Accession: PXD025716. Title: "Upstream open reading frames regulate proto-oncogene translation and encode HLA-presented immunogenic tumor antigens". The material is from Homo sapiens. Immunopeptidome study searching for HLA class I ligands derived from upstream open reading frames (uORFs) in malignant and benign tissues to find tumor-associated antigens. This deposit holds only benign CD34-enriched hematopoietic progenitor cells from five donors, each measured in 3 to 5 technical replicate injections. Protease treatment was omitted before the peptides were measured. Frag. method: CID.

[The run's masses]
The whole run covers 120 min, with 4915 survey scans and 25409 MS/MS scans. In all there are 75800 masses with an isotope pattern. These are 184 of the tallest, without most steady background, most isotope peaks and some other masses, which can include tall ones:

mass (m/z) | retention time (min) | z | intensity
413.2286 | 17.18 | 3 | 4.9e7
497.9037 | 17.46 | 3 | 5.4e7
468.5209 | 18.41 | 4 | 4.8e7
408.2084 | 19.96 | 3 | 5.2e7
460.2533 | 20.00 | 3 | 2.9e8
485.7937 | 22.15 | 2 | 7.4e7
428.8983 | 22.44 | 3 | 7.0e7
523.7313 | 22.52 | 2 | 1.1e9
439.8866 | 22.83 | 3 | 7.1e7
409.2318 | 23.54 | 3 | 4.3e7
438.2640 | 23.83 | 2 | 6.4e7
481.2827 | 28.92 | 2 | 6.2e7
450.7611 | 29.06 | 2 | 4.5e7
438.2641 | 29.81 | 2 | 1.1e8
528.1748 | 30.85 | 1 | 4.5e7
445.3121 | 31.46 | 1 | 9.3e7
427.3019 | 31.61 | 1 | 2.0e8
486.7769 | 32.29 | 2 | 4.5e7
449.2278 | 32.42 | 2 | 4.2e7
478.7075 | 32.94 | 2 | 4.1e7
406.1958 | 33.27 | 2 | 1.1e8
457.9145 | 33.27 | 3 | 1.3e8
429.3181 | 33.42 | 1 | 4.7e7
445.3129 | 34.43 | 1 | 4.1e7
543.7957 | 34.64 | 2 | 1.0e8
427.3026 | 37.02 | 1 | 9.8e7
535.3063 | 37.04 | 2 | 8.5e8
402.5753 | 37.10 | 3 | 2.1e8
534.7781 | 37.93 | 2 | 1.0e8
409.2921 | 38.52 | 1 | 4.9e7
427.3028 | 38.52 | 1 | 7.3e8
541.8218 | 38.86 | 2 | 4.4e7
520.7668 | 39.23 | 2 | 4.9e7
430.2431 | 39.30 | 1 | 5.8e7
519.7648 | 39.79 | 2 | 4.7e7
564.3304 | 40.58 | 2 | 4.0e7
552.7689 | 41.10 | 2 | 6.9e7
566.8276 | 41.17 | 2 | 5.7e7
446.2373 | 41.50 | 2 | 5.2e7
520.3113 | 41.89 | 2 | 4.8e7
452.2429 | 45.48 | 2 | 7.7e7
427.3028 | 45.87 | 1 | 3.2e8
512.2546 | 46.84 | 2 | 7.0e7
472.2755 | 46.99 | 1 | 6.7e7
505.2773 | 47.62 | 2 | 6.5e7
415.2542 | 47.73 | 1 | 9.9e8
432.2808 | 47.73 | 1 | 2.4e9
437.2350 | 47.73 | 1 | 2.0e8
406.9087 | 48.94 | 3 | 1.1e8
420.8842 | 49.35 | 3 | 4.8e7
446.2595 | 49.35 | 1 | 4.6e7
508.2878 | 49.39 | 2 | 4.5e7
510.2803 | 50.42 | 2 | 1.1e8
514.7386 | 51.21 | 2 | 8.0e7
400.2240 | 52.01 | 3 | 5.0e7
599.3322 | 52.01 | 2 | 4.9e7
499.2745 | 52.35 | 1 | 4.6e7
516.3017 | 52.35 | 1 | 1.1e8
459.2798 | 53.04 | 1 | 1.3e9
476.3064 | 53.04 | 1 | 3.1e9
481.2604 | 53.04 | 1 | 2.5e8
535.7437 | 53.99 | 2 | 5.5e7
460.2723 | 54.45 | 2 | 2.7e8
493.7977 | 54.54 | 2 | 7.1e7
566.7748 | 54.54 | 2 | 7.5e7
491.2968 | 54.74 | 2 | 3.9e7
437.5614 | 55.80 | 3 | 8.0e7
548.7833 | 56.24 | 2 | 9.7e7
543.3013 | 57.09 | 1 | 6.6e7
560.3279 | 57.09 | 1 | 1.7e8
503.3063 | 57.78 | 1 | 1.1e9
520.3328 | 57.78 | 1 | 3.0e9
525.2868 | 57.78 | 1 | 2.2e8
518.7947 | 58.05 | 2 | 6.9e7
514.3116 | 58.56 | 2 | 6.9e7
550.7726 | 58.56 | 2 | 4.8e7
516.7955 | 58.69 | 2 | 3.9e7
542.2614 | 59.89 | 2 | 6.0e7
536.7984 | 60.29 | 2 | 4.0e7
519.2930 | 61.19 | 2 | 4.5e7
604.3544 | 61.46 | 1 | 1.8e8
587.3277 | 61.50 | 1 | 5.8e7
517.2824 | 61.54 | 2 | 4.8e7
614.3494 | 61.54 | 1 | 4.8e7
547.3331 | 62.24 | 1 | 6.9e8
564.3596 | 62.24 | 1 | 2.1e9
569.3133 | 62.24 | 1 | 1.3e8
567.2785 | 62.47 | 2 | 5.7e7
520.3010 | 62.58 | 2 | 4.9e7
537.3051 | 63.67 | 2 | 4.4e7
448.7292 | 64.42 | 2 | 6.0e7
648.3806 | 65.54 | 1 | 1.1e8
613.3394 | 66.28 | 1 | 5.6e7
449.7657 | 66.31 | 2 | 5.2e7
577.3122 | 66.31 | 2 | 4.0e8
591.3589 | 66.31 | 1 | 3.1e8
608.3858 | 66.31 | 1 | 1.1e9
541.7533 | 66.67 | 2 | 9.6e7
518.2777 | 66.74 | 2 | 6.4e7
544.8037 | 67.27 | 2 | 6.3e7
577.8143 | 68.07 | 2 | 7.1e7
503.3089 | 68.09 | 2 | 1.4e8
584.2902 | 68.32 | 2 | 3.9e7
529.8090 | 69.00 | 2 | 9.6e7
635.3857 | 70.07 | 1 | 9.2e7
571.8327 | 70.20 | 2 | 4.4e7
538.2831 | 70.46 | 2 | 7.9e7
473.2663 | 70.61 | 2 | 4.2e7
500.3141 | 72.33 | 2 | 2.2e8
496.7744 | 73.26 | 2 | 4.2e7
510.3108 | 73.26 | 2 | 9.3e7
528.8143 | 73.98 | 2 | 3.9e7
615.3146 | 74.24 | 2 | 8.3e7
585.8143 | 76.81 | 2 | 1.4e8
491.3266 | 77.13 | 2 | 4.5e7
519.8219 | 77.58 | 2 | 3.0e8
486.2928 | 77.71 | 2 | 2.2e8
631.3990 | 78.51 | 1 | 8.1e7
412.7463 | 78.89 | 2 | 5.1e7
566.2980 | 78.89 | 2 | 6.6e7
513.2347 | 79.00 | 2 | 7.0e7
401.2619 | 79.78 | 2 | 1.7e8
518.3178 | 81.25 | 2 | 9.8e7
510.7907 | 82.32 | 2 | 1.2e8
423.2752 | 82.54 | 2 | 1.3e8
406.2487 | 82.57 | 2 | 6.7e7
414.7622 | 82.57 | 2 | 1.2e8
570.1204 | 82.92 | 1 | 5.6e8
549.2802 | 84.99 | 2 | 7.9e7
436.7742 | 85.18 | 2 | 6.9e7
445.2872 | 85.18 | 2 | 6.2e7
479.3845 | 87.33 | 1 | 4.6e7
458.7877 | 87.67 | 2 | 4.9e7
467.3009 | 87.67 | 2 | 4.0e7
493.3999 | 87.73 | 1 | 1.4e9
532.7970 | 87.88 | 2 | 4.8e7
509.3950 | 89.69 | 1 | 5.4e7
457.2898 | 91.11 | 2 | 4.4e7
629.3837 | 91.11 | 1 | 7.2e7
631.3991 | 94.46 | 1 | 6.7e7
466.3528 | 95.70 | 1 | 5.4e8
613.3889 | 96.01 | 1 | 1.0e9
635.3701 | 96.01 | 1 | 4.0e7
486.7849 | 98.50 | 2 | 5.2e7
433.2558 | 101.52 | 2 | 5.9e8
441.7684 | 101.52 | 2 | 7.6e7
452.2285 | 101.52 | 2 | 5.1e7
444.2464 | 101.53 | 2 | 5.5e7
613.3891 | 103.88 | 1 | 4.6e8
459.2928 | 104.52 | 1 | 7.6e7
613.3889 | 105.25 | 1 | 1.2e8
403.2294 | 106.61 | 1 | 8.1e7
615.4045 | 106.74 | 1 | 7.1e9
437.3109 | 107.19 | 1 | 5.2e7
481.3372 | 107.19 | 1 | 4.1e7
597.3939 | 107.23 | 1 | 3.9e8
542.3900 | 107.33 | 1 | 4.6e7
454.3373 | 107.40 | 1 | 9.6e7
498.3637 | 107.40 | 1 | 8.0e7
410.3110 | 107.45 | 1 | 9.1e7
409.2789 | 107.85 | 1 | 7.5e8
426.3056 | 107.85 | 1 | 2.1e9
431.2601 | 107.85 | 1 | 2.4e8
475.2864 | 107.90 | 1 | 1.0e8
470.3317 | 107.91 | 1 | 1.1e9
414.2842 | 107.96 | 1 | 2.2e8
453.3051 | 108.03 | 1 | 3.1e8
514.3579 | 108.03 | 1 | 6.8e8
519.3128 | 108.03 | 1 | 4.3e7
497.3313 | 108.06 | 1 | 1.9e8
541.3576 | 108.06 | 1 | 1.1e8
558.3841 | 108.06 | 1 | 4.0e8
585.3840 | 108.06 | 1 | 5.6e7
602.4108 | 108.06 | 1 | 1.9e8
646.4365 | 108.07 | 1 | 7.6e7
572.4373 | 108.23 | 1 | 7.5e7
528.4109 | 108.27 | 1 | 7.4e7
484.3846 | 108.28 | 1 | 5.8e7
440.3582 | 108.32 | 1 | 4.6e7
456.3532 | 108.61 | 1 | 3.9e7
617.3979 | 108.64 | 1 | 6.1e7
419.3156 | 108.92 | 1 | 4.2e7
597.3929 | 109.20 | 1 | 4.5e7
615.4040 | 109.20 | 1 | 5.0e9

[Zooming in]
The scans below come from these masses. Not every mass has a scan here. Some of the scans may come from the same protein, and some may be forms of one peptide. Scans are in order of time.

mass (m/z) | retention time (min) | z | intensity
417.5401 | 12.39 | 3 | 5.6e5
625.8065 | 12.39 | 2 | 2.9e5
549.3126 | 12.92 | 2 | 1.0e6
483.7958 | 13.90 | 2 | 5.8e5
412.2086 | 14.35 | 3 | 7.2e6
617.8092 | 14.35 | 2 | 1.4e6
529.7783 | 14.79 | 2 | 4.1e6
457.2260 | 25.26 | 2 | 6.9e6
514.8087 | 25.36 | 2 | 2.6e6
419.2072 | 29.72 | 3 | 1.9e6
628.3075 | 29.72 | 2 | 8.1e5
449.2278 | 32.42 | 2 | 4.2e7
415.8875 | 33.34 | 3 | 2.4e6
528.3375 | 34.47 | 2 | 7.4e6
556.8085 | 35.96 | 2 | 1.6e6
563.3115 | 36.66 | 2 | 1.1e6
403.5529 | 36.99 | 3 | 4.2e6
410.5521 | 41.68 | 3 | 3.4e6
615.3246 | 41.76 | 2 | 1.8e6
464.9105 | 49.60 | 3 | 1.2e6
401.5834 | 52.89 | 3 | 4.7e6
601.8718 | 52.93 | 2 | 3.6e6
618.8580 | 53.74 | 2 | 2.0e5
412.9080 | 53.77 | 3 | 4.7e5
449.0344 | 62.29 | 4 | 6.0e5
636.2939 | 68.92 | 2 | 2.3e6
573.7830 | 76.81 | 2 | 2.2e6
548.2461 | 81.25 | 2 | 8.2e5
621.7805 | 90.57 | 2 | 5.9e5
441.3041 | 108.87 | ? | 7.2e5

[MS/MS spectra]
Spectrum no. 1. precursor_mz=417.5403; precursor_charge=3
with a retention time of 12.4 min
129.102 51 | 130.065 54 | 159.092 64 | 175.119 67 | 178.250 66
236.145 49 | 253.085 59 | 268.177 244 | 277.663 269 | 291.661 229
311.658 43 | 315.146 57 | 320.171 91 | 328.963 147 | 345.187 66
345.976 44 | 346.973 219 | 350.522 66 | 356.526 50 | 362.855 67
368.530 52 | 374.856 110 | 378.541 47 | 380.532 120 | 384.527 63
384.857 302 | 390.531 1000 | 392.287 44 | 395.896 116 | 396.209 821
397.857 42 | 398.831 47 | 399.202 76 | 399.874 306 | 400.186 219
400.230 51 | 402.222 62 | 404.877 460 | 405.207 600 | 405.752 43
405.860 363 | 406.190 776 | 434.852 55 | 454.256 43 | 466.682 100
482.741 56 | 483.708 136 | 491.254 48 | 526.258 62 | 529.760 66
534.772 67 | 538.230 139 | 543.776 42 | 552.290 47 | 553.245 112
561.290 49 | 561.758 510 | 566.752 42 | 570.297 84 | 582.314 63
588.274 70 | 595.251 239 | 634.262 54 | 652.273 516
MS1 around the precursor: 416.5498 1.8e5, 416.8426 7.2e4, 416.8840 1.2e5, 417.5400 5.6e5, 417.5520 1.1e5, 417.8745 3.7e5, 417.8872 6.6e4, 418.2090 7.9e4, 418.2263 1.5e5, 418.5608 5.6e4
Labelled peaks:
253.085 → y(2) +SM(ox)
538.230 → y(4) +ER
595.251 → y(5) +G
652.273 → y(6) +G
483.708 → y(8)++ +WQ
561.758 → y(9)++ +R
236.145 → b(3)++ +KRW
345.187 → y(3)-CH4SO
588.274 → y(6)-CH4SO
634.262 → y(6)-H2O
529.760 → y(9)-CH4SO++
553.245 → y(9)-NH3++
268.177 → b(2)-NH3
454.256 → b(3)-NH3
582.314 → b(4)-NH3
291.661 → b(4)-NH3++
320.171 → b(5)-NH3++
491.254 → b(8)-NH3++
534.772 → b(9)-NH3++
396.209 → parent-CH4SO+++
159.092 → immonium W
Leading candidate: KRWQGGERSM(ox) (0.99)
From: Scaffold attachment factor B1 (SAFB, Q15424)

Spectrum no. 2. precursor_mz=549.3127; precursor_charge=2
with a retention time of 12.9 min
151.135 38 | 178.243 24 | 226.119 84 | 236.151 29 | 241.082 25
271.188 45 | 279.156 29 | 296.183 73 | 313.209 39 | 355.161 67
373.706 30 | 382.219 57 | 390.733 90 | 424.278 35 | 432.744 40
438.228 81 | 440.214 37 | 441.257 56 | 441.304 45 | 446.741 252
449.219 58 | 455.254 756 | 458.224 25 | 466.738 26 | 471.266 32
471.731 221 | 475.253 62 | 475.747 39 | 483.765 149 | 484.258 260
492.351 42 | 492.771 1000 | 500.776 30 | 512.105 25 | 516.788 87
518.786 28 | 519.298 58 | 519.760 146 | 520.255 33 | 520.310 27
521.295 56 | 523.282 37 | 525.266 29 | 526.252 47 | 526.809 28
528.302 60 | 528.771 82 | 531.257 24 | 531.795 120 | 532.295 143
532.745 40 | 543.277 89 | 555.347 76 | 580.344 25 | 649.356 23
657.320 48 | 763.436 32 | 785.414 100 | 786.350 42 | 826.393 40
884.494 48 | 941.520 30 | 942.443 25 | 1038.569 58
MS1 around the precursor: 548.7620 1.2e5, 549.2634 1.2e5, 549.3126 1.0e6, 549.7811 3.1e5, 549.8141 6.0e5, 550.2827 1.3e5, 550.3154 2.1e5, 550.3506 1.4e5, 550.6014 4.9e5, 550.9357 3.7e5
Labelled peaks:
543.277 → y(5)
657.320 → y(6) +N
785.414 → y(7) +K
941.520 → y(8) +R
471.266 → y(8)++
313.209 → b(2) +RR
441.304 → b(3) +K
555.347 → b(4) +N
390.733 → b(6)++ +PQ
455.254 → b(7)++ +E
483.765 → b(8)++ +G
525.266 → y(5)-H2O
526.252 → y(5)-NH3
296.183 → b(2)-NH3
424.278 → b(3)-NH3
763.436 → b(6)-NH3
382.219 → b(6)-NH3++
446.741 → b(7)-NH3++
475.253 → b(8)-NH3++
355.161 → internal PQE
Leading candidate: RRKNPQEGL (0.99)
From: T-cell surface glycoprotein CD3 zeta chain (CD247, P20963)

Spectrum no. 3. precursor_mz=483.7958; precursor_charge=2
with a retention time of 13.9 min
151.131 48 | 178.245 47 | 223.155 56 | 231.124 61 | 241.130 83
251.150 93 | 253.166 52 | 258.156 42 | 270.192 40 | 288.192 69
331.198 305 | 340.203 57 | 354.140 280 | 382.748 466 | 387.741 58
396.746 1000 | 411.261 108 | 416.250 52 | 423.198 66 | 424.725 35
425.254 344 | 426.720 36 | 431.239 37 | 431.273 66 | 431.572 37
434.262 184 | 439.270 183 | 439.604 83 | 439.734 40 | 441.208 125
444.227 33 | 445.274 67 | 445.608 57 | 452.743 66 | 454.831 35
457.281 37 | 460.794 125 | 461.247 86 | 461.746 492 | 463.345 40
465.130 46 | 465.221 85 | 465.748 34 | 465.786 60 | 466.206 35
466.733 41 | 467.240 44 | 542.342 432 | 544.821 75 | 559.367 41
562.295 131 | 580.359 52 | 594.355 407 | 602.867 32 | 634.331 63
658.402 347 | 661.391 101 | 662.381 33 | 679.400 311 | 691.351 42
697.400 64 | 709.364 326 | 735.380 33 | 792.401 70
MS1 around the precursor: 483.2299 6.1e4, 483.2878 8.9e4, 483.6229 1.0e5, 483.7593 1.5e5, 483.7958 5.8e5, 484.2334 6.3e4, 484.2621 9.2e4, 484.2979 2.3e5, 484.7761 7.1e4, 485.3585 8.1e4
Labelled peaks:
288.192 → y(3) +IGV
425.254 → y(4) +H
697.400 → y(7) +SGK
270.192 → b(2) +IR
542.342 → b(5) +SGK
679.400 → b(6) +H
340.203 → b(6)++
396.746 → b(7)++ +I
253.166 → b(2)-NH3
661.391 → b(6)-H2O
331.198 → b(6)-H2O++
387.741 → b(7)-H2O++
416.250 → b(8)-H2O++
Leading candidate: IRSGKHIGV (0.99)
From: Heterogeneous nuclear ribonucleoprotein Q (SYNCRIP, O60506)
Probable co-eluting peptide: TRFTGATGR, charge 2, m/z 483.76; its peaks: b(2) 258.156, y(5) 461.247, y(6) 562.295, b(6) 634.331, y(7) 709.364, b(7) 735.380, b(8) 792.401

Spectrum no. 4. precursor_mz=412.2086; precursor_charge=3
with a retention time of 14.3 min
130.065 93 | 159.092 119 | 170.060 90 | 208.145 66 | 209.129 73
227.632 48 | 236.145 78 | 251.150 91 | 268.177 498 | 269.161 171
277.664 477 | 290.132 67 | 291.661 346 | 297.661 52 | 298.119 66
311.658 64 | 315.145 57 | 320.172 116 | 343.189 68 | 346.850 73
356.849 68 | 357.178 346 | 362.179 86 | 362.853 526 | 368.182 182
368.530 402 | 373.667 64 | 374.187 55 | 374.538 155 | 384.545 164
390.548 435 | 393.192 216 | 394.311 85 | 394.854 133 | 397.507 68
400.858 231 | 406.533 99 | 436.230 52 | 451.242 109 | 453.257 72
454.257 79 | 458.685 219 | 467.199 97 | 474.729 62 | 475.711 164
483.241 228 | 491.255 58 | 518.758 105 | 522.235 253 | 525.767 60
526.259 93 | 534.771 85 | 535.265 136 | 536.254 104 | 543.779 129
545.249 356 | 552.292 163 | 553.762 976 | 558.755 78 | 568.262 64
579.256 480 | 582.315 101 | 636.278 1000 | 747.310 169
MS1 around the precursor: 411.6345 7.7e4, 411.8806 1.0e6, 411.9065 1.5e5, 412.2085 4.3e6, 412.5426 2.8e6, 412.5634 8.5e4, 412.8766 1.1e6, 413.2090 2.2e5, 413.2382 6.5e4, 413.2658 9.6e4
Against scan 1, the neutral mass is about 16.00 Da lighter. The peaks in common include that scan's b(3)++. Shifted by that mass, divided by the ion's charge: scan 1's y(4) to 522.235, y(5) to 579.256, y(6) to 636.278, y(8)++ to 475.711, y(9)++ to 553.762.
Labelled peaks:
393.192 → y(3) +RSM
522.235 → y(4) +E
579.256 → y(5) +G
290.132 → y(5)++
636.278 → y(6) +G
475.711 → y(8)++ +WQ
553.762 → y(9)++ +R
236.145 → b(3)++ +KRW
747.310 → y(7)-NH3
373.667 → y(7)-H2O++
467.199 → y(8)-NH3++
545.249 → y(9)-NH3++
268.177 → b(2)-NH3
454.257 → b(3)-NH3
227.632 → b(3)-NH3++
582.315 → b(4)-NH3
291.661 → b(4)-NH3++
320.172 → b(5)-NH3++
491.255 → b(8)-NH3++
534.771 → b(9)-NH3++
406.533 → parent-NH3+++
315.145 → internal WQ
343.189 → internal RW
159.092 → immonium W
Leading candidate: KRWQGGERSM (0.99)
From: Scaffold attachment factor B1 (SAFB, Q15424)

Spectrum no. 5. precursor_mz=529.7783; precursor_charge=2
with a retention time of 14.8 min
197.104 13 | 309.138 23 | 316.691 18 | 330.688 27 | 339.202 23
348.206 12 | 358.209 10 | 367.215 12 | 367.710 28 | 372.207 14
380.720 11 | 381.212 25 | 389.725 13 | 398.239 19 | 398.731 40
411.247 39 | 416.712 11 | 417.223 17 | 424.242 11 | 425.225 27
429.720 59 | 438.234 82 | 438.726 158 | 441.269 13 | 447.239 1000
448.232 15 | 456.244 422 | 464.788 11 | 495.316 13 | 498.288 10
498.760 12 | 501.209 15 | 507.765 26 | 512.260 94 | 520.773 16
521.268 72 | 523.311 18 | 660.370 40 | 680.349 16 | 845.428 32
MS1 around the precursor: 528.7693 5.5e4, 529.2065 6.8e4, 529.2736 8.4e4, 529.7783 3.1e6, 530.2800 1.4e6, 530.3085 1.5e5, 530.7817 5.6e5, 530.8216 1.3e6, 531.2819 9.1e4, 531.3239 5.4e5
Labelled peaks:
845.428 → y(7)
441.269 → b(4)
339.202 → b(6)++ +VH
389.725 → b(7)++ +T
447.239 → b(8)++ +D
501.209 → y(4)-H2O
197.104 → b(2)-NH3
424.242 → b(4)-NH3
523.311 → b(5)-NH3
660.370 → b(6)-NH3
330.688 → b(6)-NH3++
380.720 → b(7)-H2O++
381.212 → b(7)-NH3++
438.234 → b(8)-H2O++
438.726 → b(8)-NH3++
520.773 → parent-H2O++
521.268 → parent-NH3++
Leading candidate: GRARVHTDF (0.99)
From: SAM domain-containing protein SAMSN-1 (SAMSN1, Q9NSI8) (or a close relative)

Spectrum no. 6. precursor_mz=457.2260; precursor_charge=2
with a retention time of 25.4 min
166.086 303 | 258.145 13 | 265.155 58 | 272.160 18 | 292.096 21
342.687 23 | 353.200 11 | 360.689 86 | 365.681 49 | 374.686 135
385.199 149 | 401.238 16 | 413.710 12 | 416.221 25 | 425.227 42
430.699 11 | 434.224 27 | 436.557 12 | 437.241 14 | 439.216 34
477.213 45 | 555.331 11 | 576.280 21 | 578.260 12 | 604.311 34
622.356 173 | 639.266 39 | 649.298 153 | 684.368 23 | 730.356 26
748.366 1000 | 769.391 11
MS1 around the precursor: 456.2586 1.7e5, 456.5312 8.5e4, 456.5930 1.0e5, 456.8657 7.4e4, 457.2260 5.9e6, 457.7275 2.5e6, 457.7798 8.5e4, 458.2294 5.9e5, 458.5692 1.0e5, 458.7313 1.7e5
Labelled peaks:
166.086 → y(1) +F
265.155 → y(2) +V
437.241 → y(4) +TA
622.356 → y(6) +GK
769.391 → y(7) +M(ox)
385.199 → y(7)++
413.710 → y(8)++ +G
292.096 → b(3) +SGM(ox)
477.213 → b(5) +GK
578.260 → b(6) +T
649.298 → b(7) +A
748.366 → b(8) +V
374.686 → b(8)++
353.200 → y(7)-CH4SO++
684.368 → b(8)-CH4SO
730.356 → b(8)-H2O
365.681 → b(8)-H2O++
425.227 → parent-CH4SO++
272.160 → internal TAV
Leading candidate: SGM(ox)GKTAVF (0.99)
From: ATP-dependent RNA helicase DDX39A (DDX39A, O00148) (or a close relative)

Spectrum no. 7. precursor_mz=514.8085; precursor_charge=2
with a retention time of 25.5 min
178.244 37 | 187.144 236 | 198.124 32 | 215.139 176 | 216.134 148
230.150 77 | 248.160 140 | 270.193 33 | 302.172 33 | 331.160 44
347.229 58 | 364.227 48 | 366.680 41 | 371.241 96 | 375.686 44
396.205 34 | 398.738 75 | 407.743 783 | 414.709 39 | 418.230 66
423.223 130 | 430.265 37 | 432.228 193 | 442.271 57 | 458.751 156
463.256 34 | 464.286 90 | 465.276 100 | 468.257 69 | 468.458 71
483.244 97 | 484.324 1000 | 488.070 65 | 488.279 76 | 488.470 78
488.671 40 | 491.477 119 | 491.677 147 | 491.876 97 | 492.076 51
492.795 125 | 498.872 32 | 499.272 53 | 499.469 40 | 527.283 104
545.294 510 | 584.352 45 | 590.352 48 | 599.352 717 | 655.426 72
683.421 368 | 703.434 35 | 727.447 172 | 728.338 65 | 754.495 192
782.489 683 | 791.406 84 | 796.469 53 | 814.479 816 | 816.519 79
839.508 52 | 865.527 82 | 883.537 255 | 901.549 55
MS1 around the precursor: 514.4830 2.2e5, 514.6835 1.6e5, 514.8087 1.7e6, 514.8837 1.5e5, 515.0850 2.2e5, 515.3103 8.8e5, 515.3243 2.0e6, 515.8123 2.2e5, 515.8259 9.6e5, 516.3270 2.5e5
Labelled peaks:
371.241 → y(3) +RPV
484.324 → y(4) +I
599.352 → y(5) +D
727.447 → y(6) +K
364.227 → y(6)++
464.286 → y(8)++ +LS
215.139 → b(2) +TL
302.172 → b(3) +S
430.265 → b(4) +K
545.294 → b(5) +D
814.479 → b(7) +IR
407.743 → b(7)++
527.283 → b(5)-H2O
796.469 → b(7)-H2O
398.738 → b(7)-H2O++
187.144 → a(2)
198.124 → internal SK-H2O
216.134 → internal SK
270.193 → internal IR
331.160 → internal SKD
Leading candidate: TLSKDIRPV (0.99)
From: ATP-dependent RNA helicase DDX39A (DDX39A, O00148)
Probable co-eluting peptide: GRILSGVVTK, charge 2, m/z 515.32; its peaks: y(2) 248.160, y(3) 347.229, b(6) 584.352, y(6) 590.352, b(7) 683.421, y(7) 703.434, b(8) 782.489, y(8) 816.519, b(9) 883.537

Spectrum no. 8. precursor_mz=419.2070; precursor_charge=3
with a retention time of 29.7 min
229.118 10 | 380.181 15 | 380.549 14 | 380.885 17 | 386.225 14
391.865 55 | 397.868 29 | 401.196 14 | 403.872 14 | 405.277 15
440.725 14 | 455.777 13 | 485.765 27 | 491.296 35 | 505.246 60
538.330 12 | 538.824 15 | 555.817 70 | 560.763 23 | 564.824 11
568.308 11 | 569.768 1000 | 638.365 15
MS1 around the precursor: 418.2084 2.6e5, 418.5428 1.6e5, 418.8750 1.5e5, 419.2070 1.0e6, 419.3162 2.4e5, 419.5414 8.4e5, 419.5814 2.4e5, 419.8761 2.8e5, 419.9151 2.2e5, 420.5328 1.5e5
Labelled peaks:
440.725 → b(6)++
505.246 → b(7)++ +E
569.768 → b(8)++ +E
229.118 → y(2)-H2O
560.763 → b(8)-H2O++
Leading candidate: RRFQYEEEV (0.90)
From: Crooked neck-like protein 1 (CRNKL1, Q9BZJ0)

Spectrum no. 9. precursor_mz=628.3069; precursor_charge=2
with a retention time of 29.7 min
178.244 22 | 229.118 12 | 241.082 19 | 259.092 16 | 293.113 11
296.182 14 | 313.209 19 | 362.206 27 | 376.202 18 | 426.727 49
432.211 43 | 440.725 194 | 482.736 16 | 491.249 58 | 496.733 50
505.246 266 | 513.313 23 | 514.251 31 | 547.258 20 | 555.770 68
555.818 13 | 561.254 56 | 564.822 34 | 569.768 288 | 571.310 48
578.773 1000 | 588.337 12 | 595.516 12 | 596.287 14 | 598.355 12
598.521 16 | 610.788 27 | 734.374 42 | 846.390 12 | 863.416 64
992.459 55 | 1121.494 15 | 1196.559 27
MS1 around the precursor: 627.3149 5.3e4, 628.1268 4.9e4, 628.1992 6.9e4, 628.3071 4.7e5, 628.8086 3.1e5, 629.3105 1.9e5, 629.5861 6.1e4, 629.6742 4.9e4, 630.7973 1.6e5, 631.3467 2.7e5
The same neutral mass as scan 8, in a different charge state and at about the same time. The peaks in common include scan 8's b(6)++, b(7)++ and b(8)++.
Labelled peaks:
313.209 → b(2) +RR
588.337 → b(4) +FQ
376.202 → b(5)++ +Y
440.725 → b(6)++ +E
505.246 → b(7)++ +E
569.768 → b(8)++ +E
229.118 → y(2)-H2O
296.182 → b(2)-NH3
571.310 → b(4)-NH3
734.374 → b(5)-NH3
863.416 → b(6)-NH3
432.211 → b(6)-NH3++
992.459 → b(7)-NH3
496.733 → b(7)-NH3++
1121.494 → b(8)-NH3
561.254 → b(8)-NH3++
241.082 → internal EE-H2O
259.092 → internal EE
293.113 → internal YE
Leading candidate: RRFQYEEEV (0.99)
From: Crooked neck-like protein 1 (CRNKL1, Q9BZJ0)

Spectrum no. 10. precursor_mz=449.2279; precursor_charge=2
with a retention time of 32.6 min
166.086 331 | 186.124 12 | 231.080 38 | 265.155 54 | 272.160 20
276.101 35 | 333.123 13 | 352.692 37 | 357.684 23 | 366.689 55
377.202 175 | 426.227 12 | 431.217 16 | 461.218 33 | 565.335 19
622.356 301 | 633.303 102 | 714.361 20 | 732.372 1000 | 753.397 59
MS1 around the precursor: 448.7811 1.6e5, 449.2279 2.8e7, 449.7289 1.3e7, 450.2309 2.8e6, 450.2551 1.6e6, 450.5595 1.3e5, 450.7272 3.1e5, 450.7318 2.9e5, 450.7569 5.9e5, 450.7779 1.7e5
Compared with scan 6, this peptide measures about 16.00 Da lighter. The peaks in common include that scan's y(1), y(2) and y(6). Shifted by that mass, divided by the ion's charge: scan 6's b(3) to 276.101, b(5) to 461.218, b(7) to 633.303, b(8) to 732.372, b(8)++ to 366.689.
Labelled peaks:
166.086 → y(1) +F
265.155 → y(2) +V
565.335 → y(5) +KTA
622.356 → y(6) +G
753.397 → y(7) +M
377.202 → y(7)++
276.101 → b(3) +SGM
333.123 → b(4) +G
461.218 → b(5) +K
633.303 → b(7) +TA
732.372 → b(8) +V
366.689 → b(8)++
714.361 → b(8)-H2O
357.684 → b(8)-H2O++
186.124 → internal GK
272.160 → internal TAV
Leading candidate: SGMGKTAVF (0.99)
From: ATP-dependent RNA helicase DDX39A (DDX39A, O00148) (or a close relative)

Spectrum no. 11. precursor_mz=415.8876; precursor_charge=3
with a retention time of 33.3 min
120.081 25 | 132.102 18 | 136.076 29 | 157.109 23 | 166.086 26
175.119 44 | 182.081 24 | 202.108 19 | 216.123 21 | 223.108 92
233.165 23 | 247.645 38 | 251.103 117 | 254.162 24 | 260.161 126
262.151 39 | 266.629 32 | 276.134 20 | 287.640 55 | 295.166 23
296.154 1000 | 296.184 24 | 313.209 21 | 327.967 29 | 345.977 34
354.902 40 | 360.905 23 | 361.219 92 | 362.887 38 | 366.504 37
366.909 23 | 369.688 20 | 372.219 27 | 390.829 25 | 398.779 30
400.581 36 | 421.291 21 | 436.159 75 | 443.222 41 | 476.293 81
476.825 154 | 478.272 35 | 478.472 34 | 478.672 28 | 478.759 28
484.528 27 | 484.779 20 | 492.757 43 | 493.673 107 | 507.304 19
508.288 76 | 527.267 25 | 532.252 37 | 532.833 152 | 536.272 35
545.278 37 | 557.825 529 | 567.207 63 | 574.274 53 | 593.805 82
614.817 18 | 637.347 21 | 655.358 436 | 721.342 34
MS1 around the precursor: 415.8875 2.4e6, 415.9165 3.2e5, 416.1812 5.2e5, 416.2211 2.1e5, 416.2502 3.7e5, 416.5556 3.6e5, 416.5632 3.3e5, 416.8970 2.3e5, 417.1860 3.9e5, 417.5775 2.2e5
Labelled peaks:
175.119 → y(1) +R
262.151 → y(2) +S
361.219 → y(3) +V
508.288 → y(4) +F
655.358 → y(5) +F
545.278 → y(8)++ +RYD
313.209 → b(2) +RR
157.109 → b(2)++
296.154 → b(4)++ +YD
369.688 → b(5)++ +F
443.222 → b(6)++ +F
492.757 → b(7)++ +V
536.272 → b(8)++ +S
637.347 → y(5)-H2O
296.184 → b(2)-NH3
574.274 → b(4)-NH3
287.640 → b(4)-NH3++
721.342 → b(5)-NH3
527.267 → b(8)-H2O++
120.081 → immonium F
136.076 → immonium Y
Leading candidate: RRYDFFVSR (0.99)
From: Protein EFR3 homolog A (EFR3A, Q14156)

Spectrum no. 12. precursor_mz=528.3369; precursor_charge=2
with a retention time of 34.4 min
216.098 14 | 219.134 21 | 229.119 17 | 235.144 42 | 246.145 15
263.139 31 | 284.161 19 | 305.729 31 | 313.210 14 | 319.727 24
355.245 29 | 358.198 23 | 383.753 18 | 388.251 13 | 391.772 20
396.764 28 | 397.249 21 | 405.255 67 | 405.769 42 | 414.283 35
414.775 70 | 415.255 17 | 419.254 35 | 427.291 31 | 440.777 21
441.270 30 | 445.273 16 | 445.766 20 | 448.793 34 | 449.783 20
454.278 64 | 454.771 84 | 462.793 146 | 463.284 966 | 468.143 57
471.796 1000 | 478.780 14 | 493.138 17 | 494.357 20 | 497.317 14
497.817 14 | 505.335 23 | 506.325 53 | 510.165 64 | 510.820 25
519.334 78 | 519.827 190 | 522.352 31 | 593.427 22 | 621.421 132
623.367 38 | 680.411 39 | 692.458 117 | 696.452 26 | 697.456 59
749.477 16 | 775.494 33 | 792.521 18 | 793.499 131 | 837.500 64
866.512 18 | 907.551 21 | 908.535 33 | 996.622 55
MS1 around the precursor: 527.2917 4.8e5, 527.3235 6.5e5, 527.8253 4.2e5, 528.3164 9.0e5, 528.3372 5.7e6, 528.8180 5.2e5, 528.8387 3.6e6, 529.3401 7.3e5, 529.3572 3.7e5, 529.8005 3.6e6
Labelled peaks:
246.145 → y(2) +NL
313.210 → b(2) +RR
319.727 → b(5)++ +ILV
355.245 → b(6)++ +A
405.769 → b(7)++ +T
462.793 → b(8)++ +N
229.119 → y(2)-NH3
522.352 → b(4)-NH3
621.421 → b(5)-NH3
692.458 → b(6)-NH3
792.521 → b(7)-H2O
793.499 → b(7)-NH3
396.764 → b(7)-H2O++
907.551 → b(8)-NH3
454.278 → b(8)-NH3++
519.334 → parent-H2O++
519.827 → parent-NH3++
Leading candidate: RRILVATNL (0.99)
From: ATP-dependent RNA helicase DDX39A (DDX39A, O00148) (or a close relative)

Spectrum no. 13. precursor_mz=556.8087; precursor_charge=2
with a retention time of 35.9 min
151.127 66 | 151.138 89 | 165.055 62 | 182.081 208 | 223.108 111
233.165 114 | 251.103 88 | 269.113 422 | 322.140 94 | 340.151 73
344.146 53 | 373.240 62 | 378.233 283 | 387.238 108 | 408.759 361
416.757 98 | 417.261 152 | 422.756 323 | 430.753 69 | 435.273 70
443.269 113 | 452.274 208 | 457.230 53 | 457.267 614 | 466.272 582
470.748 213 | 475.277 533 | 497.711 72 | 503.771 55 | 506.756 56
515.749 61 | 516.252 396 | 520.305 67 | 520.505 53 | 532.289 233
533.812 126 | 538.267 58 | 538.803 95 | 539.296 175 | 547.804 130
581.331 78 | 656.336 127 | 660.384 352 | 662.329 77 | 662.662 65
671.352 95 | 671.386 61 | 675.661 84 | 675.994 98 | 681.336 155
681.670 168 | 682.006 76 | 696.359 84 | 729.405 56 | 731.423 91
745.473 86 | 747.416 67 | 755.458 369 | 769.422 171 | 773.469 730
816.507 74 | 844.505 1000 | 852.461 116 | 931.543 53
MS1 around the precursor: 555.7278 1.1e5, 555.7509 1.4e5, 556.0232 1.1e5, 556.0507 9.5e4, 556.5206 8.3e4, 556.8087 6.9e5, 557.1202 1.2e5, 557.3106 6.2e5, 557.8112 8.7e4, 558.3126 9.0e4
Labelled peaks:
182.081 → y(1) +Y
269.113 → y(2) +S
340.151 → y(3) +A
581.331 → y(5) +KI
696.359 → y(6) +D
852.461 → y(7) +R
417.261 → b(3) +FLR
532.289 → b(4) +D
660.384 → b(5) +K
773.469 → b(6) +I
387.238 → b(6)++
844.505 → b(7) +A
422.756 → b(7)++
931.543 → b(8) +S
466.272 → b(8)++
251.103 → y(2)-H2O
322.140 → y(3)-H2O
755.458 → b(6)-H2O
378.233 → b(6)-H2O++
457.267 → b(8)-H2O++
233.165 → a(2)
745.473 → a(6)
816.507 → a(7)
547.804 → parent-H2O++
Leading candidate: FLRDKIASY (0.99)
From: Integrator complex assembly factor BRAT1 (BRAT1, Q6PJG6)

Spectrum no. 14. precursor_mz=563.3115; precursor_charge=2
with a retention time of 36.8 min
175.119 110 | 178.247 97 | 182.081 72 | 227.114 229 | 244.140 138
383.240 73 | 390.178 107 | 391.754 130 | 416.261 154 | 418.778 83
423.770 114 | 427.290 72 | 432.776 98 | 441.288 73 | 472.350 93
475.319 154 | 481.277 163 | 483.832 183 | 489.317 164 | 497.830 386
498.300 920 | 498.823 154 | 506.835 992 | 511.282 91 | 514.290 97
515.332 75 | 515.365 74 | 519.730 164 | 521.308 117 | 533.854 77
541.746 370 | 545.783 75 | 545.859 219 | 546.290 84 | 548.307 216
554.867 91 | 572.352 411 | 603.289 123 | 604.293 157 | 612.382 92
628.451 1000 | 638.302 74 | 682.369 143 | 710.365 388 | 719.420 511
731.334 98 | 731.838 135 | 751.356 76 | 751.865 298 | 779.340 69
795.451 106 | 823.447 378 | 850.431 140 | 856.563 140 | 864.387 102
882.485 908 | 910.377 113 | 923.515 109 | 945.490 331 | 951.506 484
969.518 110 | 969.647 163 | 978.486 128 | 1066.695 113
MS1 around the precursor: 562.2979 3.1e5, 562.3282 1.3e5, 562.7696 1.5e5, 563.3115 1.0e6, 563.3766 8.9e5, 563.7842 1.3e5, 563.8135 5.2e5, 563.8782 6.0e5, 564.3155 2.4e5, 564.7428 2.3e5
Labelled peaks:
175.119 → y(1) +R
416.261 → y(3) +LQ
515.332 → y(4) +V
572.352 → y(5) +G
719.420 → y(6) +F
882.485 → y(7) +Y
244.140 → b(2) +SR
710.365 → b(6)
823.447 → b(7) +L
951.506 → b(8) +Q
498.300 → y(4)-NH3
511.282 → y(8)-NH3++
227.114 → b(2)-NH3
390.178 → b(3)-NH3
682.369 → a(6)
795.451 → a(7)
923.515 → a(8)
Leading candidate: SRYFGVLQR (0.99)
From: Nurim (NRM, Q8IXM6)

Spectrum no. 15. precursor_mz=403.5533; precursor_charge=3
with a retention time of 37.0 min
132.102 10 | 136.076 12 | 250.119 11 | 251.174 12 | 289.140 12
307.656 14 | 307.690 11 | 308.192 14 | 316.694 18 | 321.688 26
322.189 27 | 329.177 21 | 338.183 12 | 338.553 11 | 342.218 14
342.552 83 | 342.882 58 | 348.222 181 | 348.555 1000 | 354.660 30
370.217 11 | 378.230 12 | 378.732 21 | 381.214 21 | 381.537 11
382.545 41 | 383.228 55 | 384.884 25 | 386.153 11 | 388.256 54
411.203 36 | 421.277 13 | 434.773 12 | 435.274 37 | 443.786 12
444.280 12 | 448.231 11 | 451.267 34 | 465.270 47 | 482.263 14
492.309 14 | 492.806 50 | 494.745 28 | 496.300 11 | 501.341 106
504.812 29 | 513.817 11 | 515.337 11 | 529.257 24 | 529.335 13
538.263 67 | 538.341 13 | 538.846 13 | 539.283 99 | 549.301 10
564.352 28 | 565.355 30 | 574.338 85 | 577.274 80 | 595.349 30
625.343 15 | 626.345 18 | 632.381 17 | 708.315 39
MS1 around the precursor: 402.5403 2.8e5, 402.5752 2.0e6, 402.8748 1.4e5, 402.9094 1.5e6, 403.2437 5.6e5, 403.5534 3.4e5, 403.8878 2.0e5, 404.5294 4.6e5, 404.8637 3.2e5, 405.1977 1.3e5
Labelled peaks:
132.102 → y(1) +L
388.256 → y(3) +QK
501.341 → y(4) +I
251.174 → y(4)++
632.381 → y(5) +M
316.694 → y(5)++
381.214 → y(6)++ +E
448.231 → b(3) +RYQ
577.274 → b(4) +E
289.140 → b(4)++
708.315 → b(5) +M
354.660 → b(5)++
411.203 → b(6)++ +I
539.283 → b(8)++ +QK
136.076 → immonium Y
Leading candidate: RYQEMIQKL (0.99)
From: Sodium channel and clathrin linker 1 (SCLT1, Q96NL6)

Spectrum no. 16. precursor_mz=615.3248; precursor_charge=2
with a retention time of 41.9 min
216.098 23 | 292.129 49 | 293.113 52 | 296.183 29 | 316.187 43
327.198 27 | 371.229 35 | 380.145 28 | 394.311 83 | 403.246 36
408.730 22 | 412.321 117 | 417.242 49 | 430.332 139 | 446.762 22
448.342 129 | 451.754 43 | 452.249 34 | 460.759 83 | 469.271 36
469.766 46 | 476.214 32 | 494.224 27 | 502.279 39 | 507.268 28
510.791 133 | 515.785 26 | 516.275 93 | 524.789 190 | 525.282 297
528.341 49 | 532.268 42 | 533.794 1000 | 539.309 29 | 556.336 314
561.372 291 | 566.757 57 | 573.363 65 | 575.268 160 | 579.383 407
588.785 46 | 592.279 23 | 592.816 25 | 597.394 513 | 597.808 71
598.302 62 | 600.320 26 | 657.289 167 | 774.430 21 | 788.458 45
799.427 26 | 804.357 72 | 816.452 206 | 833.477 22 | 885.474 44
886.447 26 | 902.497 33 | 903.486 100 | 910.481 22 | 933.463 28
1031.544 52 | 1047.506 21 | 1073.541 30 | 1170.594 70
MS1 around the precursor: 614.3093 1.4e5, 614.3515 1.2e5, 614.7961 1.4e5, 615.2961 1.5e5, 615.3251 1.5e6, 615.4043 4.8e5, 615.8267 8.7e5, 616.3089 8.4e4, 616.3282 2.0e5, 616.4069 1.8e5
Labelled peaks:
657.289 → y(5)
804.357 → y(6) +F
1073.541 → y(8) +RL
573.363 → b(4)
833.477 → b(6) +PY
417.242 → b(6)++
460.759 → b(7)++ +S
524.789 → b(8)++ +Q
292.129 → y(2)-H2O
293.113 → y(2)-NH3
380.145 → y(3)-NH3
296.183 → b(2)-NH3
556.336 → b(4)-NH3
327.198 → b(5)-NH3++
816.452 → b(6)-NH3
408.730 → b(6)-NH3++
902.497 → b(7)-H2O
903.486 → b(7)-NH3
451.754 → b(7)-H2O++
452.249 → b(7)-NH3++
1031.544 → b(8)-NH3
515.785 → b(8)-H2O++
516.275 → b(8)-NH3++
476.214 → internal PYSQ
Leading candidate: RRLFPYSQY (0.99)
From: DNA primase small subunit (PRIM1, P49642)

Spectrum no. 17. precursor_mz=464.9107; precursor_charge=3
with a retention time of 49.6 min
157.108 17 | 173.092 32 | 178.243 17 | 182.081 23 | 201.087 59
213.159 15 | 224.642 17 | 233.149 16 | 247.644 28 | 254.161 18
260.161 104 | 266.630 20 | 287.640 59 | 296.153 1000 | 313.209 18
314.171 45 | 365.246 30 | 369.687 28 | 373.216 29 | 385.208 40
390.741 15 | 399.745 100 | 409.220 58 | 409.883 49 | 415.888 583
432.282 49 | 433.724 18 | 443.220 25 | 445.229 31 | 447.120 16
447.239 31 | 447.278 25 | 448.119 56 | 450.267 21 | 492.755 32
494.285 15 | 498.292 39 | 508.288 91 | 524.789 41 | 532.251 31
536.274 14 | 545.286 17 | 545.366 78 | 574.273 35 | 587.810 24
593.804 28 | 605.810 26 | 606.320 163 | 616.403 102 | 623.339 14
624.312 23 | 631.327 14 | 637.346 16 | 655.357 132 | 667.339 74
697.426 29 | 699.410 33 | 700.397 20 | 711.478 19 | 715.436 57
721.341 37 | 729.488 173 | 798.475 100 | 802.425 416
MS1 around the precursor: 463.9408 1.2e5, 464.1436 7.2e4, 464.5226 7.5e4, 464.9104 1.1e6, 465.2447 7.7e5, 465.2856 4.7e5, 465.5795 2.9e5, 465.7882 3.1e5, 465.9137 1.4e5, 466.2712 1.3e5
Against scan 11, the neutral mass is about 147.07 Da heavier. Recurring here: that scan's b(2), b(2)++, b(4)++, b(5)++, b(6)++, b(7)++ and b(8)++. Moved by the same mass: scan 11's y(2) to 409.220 (y(3) here), y(3) to 508.288 (y(4) here), y(4) to 655.357 (y(5) here), y(5) to 802.425 (y(6) here).
Labelled peaks:
409.220 → y(3) +SRF
508.288 → y(4) +V
655.357 → y(5) +F
802.425 → y(6) +F
313.209 → b(2) +RR
157.108 → b(2)++
296.153 → b(4)++ +YD
369.687 → b(5)++ +F
443.220 → b(6)++ +F
492.755 → b(7)++ +V
536.274 → b(8)++ +S
637.346 → y(5)-H2O
532.251 → y(8)-NH3++
574.273 → b(4)-NH3
287.640 → b(4)-NH3++
721.341 → b(5)-NH3
605.810 → b(9)-NH3++
Leading candidate: RRYDFFVSRF (0.99)
From: Protein EFR3 homolog A (EFR3A, Q14156)

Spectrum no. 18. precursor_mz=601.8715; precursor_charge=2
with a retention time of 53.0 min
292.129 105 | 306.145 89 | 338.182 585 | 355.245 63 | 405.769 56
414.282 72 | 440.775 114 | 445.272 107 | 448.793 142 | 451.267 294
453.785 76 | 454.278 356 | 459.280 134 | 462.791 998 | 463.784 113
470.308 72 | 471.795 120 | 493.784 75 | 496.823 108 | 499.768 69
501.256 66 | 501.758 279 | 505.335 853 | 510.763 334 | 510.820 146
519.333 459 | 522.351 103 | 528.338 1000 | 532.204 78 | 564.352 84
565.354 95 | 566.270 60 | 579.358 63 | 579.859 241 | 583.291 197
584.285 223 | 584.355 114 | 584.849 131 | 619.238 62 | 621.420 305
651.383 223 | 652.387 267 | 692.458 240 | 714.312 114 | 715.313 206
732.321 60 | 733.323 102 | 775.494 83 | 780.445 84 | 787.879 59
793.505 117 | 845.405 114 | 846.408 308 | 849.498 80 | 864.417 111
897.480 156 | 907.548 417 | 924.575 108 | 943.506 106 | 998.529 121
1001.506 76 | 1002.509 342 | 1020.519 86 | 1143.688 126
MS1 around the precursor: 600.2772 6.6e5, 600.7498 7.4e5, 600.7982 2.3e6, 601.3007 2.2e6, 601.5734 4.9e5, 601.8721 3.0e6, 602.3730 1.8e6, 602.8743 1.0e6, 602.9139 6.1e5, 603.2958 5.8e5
Relative to scan 12, the neutral mass is about 147.07 Da heavier. The peaks in common include that scan's b(6)++, b(7)++ and b(8)++.
Labelled peaks:
355.245 → b(6)++
405.769 → b(7)++ +T
924.575 → b(8) +N
462.791 → b(8)++
519.333 → b(9)++ +L
522.351 → b(4)-NH3
621.420 → b(5)-NH3
692.458 → b(6)-NH3
793.505 → b(7)-NH3
907.548 → b(8)-NH3
453.785 → b(8)-H2O++
454.278 → b(8)-NH3++
510.820 → b(9)-NH3++
Leading candidate: RRILVATNLF (0.90)
From: ATP-dependent RNA helicase DDX39A (DDX39A, O00148) (or a close relative)

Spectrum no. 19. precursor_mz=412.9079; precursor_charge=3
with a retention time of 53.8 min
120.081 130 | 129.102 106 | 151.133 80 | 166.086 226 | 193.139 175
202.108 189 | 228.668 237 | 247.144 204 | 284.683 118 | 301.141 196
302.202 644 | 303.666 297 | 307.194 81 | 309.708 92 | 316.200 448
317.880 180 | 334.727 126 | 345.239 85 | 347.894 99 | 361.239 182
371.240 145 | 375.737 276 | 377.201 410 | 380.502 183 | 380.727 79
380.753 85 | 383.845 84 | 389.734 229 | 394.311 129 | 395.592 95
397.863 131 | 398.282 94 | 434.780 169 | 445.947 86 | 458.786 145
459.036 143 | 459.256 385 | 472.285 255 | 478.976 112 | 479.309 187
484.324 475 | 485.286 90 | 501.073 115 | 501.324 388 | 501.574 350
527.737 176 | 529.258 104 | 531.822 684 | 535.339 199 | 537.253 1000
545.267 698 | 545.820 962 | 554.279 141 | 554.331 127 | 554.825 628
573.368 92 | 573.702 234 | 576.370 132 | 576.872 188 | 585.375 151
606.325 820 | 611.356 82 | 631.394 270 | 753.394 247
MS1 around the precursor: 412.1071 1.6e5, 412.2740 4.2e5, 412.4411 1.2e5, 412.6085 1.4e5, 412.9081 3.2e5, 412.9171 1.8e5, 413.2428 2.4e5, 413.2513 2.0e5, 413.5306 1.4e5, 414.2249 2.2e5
Labelled peaks:
459.256 → y(4)
606.325 → y(5) +F
303.666 → y(5)++
753.394 → y(6) +F
377.201 → y(6)++
371.240 → b(3) +TRI
484.324 → b(4) +L
631.394 → b(5) +F
316.200 → b(5)++
389.734 → b(6)++ +F
129.102 → y(1)-H2O
307.194 → b(5)-H2O++
380.727 → b(6)-H2O++
120.081 → immonium F
Leading candidate: TRILFFNTPK (0.90)
From: 26S proteasome non-ATPase regulatory subunit 8 (PSMD8, P48556)

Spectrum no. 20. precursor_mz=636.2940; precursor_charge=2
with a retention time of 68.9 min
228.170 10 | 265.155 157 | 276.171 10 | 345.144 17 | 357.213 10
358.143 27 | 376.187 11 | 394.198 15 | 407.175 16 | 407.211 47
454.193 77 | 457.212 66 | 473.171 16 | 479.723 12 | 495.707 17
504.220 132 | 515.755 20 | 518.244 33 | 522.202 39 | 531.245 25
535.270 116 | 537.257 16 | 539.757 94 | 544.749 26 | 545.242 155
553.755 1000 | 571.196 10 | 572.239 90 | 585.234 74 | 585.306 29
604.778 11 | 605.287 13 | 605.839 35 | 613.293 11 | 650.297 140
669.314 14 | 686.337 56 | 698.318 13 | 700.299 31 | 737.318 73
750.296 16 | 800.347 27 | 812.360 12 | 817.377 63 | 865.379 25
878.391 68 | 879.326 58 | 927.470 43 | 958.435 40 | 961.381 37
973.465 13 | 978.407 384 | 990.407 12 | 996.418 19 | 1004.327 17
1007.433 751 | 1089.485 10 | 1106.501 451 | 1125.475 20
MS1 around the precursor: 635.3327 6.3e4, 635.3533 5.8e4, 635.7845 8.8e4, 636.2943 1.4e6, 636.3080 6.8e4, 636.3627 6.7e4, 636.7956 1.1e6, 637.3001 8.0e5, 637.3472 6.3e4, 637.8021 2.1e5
Labelled peaks:
265.155 → y(2) +VF
394.198 → y(3) +E
737.318 → y(6) +DPM
865.379 → y(7) +Q
996.418 → y(8) +M
276.171 → b(2) +KF
407.211 → b(3) +M
535.270 → b(4) +Q
650.297 → b(5) +D
878.391 → b(7) +PM
1007.433 → b(8) +E
504.220 → b(8)++
1106.501 → b(9) +V
553.755 → b(9)++
376.187 → y(3)-H2O
978.407 → y(8)-H2O
1125.475 → y(9)-H2O
518.244 → b(4)-NH3
990.407 → b(8)-NH3
495.707 → b(8)-NH3++
1089.485 → b(9)-NH3
544.749 → b(9)-H2O++
545.242 → b(9)-NH3++
358.143 → internal PME
407.175 → internal FMQ
457.212 → internal PMEV
473.171 → internal DPME
522.202 → internal FMQD
Leading candidate: KFMQDPMEVF (0.99)
From: ATP-dependent RNA helicase DDX39A (DDX39A, O00148)

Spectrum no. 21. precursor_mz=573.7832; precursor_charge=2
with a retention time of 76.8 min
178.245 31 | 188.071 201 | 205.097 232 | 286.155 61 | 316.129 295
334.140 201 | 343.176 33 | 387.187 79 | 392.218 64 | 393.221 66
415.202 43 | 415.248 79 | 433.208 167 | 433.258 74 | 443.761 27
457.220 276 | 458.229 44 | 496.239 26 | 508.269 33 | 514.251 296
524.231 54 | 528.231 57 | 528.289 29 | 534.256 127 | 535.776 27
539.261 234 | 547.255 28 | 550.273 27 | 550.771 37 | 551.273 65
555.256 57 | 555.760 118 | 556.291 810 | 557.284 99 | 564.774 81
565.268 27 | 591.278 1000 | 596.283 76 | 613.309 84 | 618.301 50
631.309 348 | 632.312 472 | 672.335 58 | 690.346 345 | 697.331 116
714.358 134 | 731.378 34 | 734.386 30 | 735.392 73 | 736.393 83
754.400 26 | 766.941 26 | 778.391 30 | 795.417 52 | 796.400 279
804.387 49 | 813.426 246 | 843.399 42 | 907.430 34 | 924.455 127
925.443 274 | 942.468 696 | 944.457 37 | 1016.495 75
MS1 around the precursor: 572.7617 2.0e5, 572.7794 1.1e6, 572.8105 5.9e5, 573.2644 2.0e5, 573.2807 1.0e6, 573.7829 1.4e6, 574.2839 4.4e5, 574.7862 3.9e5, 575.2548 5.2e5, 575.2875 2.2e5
Labelled peaks:
205.097 → y(1) +W
334.140 → y(2) +E
433.208 → y(3) +V
534.256 → y(4) +T
591.278 → y(5) +G
690.346 → y(6) +V
804.387 → y(7) +N
286.155 → b(2) +VW
343.176 → b(3) +G
457.220 → b(4) +N
556.291 → b(5) +V
613.309 → b(6) +G
714.358 → b(7) +T
813.426 → b(8) +V
942.468 → b(9) +E
316.129 → y(2)-H2O
415.202 → y(3)-H2O
672.335 → y(6)-H2O
843.399 → y(8)-H2O
539.261 → b(5)-NH3
596.283 → b(6)-NH3
697.331 → b(7)-NH3
795.417 → b(8)-H2O
796.400 → b(8)-NH3
924.455 → b(9)-H2O
925.443 → b(9)-NH3
528.289 → a(5)
564.774 → parent-H2O++
565.268 → parent-NH3++
387.187 → internal GTVE
Leading candidate: VWGNVGTVEW (0.98)
From: Heterogeneous nuclear ribonucleoprotein Q (SYNCRIP, O60506)

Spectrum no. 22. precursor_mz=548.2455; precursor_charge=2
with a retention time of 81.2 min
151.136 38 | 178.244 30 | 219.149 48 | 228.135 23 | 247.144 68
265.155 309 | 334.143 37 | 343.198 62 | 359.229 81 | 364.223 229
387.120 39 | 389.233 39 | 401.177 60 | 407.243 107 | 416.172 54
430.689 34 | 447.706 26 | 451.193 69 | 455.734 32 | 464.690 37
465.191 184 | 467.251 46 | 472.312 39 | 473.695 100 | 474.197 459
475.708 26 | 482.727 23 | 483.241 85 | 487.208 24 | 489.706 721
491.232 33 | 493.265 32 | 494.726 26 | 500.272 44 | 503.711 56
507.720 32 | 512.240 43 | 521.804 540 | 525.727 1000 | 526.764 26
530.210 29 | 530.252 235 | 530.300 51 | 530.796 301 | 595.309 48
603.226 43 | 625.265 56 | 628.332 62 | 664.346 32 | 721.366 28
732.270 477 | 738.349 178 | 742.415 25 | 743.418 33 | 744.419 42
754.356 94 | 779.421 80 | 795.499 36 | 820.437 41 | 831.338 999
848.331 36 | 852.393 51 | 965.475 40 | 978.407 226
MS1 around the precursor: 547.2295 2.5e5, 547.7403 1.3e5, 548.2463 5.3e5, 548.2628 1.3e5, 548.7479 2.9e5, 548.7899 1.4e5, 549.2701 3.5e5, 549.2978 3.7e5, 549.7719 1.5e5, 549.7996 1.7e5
Labelled peaks:
265.155 → y(2) +FV
364.223 → y(3) +V
493.265 → y(4) +E
721.366 → y(6) +PM
603.226 → b(5)
732.270 → b(6) +E
831.338 → b(7) +V
978.407 → b(8) +F
247.144 → y(2)-H2O
Leading candidate: MQDPMEVFV (0.99)
From: ATP-dependent RNA helicase DDX39A (DDX39A, O00148)

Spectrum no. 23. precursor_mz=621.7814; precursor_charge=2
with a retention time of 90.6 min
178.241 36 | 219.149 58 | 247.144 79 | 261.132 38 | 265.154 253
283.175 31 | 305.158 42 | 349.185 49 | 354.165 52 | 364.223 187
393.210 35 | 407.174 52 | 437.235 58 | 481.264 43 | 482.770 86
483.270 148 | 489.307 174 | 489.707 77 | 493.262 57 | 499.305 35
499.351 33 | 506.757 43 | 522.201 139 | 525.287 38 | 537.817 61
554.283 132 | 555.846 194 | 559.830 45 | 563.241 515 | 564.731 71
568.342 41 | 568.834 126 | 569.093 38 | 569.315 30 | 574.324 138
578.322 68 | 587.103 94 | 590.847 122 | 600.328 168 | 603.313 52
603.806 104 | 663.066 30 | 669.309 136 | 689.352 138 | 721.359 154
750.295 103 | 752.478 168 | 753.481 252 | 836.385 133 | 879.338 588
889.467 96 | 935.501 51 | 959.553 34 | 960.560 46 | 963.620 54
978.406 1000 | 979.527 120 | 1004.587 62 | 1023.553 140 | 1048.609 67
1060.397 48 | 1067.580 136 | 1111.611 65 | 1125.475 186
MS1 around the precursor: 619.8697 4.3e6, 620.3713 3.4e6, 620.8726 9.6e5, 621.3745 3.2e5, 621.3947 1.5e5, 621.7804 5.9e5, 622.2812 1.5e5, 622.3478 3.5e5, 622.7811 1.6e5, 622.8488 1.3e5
Compared with scan 22, this peptide measures about 147.07 Da heavier. Recurring here: that scan's y(2), y(3), y(4) and y(6). Moved by the same mass: that scan's b(5) to 750.295 (b(6) here), b(6) to 879.338 (b(7) here), b(7) to 978.406 (b(8) here), b(8) to 1125.475 (b(9) here).
Labelled peaks:
265.154 → y(2) +FV
364.223 → y(3) +V
493.262 → y(4) +E
721.359 → y(6) +PM
836.385 → y(7) +D
407.174 → b(3) +FMQ
522.201 → b(4) +D
750.295 → b(6) +PM
879.338 → b(7) +E
978.406 → b(8) +V
1125.475 → b(9) +F
247.144 → y(2)-H2O
Leading candidate: FMQDPMEVFV (0.99)
From: ATP-dependent RNA helicase DDX39A (DDX39A, O00148)

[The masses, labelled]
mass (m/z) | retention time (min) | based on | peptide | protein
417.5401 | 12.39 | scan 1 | KRWQGGERSM(ox) | SAFB
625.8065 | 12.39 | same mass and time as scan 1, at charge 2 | KRWQGGERSM(ox) | SAFB
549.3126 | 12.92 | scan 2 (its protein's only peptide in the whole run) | RRKNPQEGL | CD247 (rests on one peptide)
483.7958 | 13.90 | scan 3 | IRSGKHIGV | SYNCRIP
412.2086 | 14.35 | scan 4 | KRWQGGERSM | SAFB
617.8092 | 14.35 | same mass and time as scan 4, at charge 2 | KRWQGGERSM | SAFB
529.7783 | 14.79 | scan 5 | GRARVHTDF | SAMSN1 (or a close relative)
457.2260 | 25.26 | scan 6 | SGM(ox)GKTAVF | DDX39A (or a close relative)
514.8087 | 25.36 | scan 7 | TLSKDIRPV | DDX39A
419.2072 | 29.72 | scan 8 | RRFQYEEEV | CRNKL1
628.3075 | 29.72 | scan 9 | RRFQYEEEV | CRNKL1
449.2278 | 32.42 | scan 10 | SGMGKTAVF | DDX39A (or a close relative)
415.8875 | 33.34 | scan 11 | RRYDFFVSR | EFR3A
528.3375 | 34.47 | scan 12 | RRILVATNL | DDX39A (or a close relative)
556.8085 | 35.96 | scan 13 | FLRDKIASY | BRAT1
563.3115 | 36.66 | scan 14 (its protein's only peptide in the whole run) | SRYFGVLQR | NRM (rests on one peptide)
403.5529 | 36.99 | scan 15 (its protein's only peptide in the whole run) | RYQEMIQKL | SCLT1 (rests on one peptide)
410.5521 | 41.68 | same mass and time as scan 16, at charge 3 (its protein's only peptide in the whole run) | RRLFPYSQY | PRIM1 (rests on one peptide)
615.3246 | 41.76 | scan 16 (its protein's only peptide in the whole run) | RRLFPYSQY | PRIM1 (rests on one peptide)
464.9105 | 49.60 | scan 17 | RRYDFFVSRF | EFR3A
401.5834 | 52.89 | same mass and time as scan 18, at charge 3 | RRILVATNLF | DDX39A (or a close relative)
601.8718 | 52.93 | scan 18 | RRILVATNLF | DDX39A (or a close relative)
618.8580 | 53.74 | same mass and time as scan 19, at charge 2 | TRILFFNTPK | PSMD8
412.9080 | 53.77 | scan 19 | TRILFFNTPK | PSMD8
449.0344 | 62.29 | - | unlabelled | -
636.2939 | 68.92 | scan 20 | KFMQDPMEVF | DDX39A
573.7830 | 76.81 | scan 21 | VWGNVGTVEW | SYNCRIP
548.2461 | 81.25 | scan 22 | MQDPMEVFV | DDX39A
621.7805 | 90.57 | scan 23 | FMQDPMEVFV | DDX39A
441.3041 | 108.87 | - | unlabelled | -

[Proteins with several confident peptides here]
- Scans 3 and 21: 2 peptides of Heterogeneous nuclear ribonucleoprotein Q (SYNCRIP, O60506). These scans cover residues 228-236 and 313-322 of its 623 residues.
- Scans 6, 7, 10, 12, 18, 20, 22 and 23: 7 peptides of ATP-dependent RNA helicase DDX39A (DDX39A, O00148). These scans cover residues 90-98, 229-237, 240-250 and 337-346 of its 427 residues. 3 of the peptides could also come from a close relative.
- Scans 11 and 17: 2 peptides of Protein EFR3 homolog A (EFR3A, Q14156). These scans cover residues 138-147 of its 821 residues.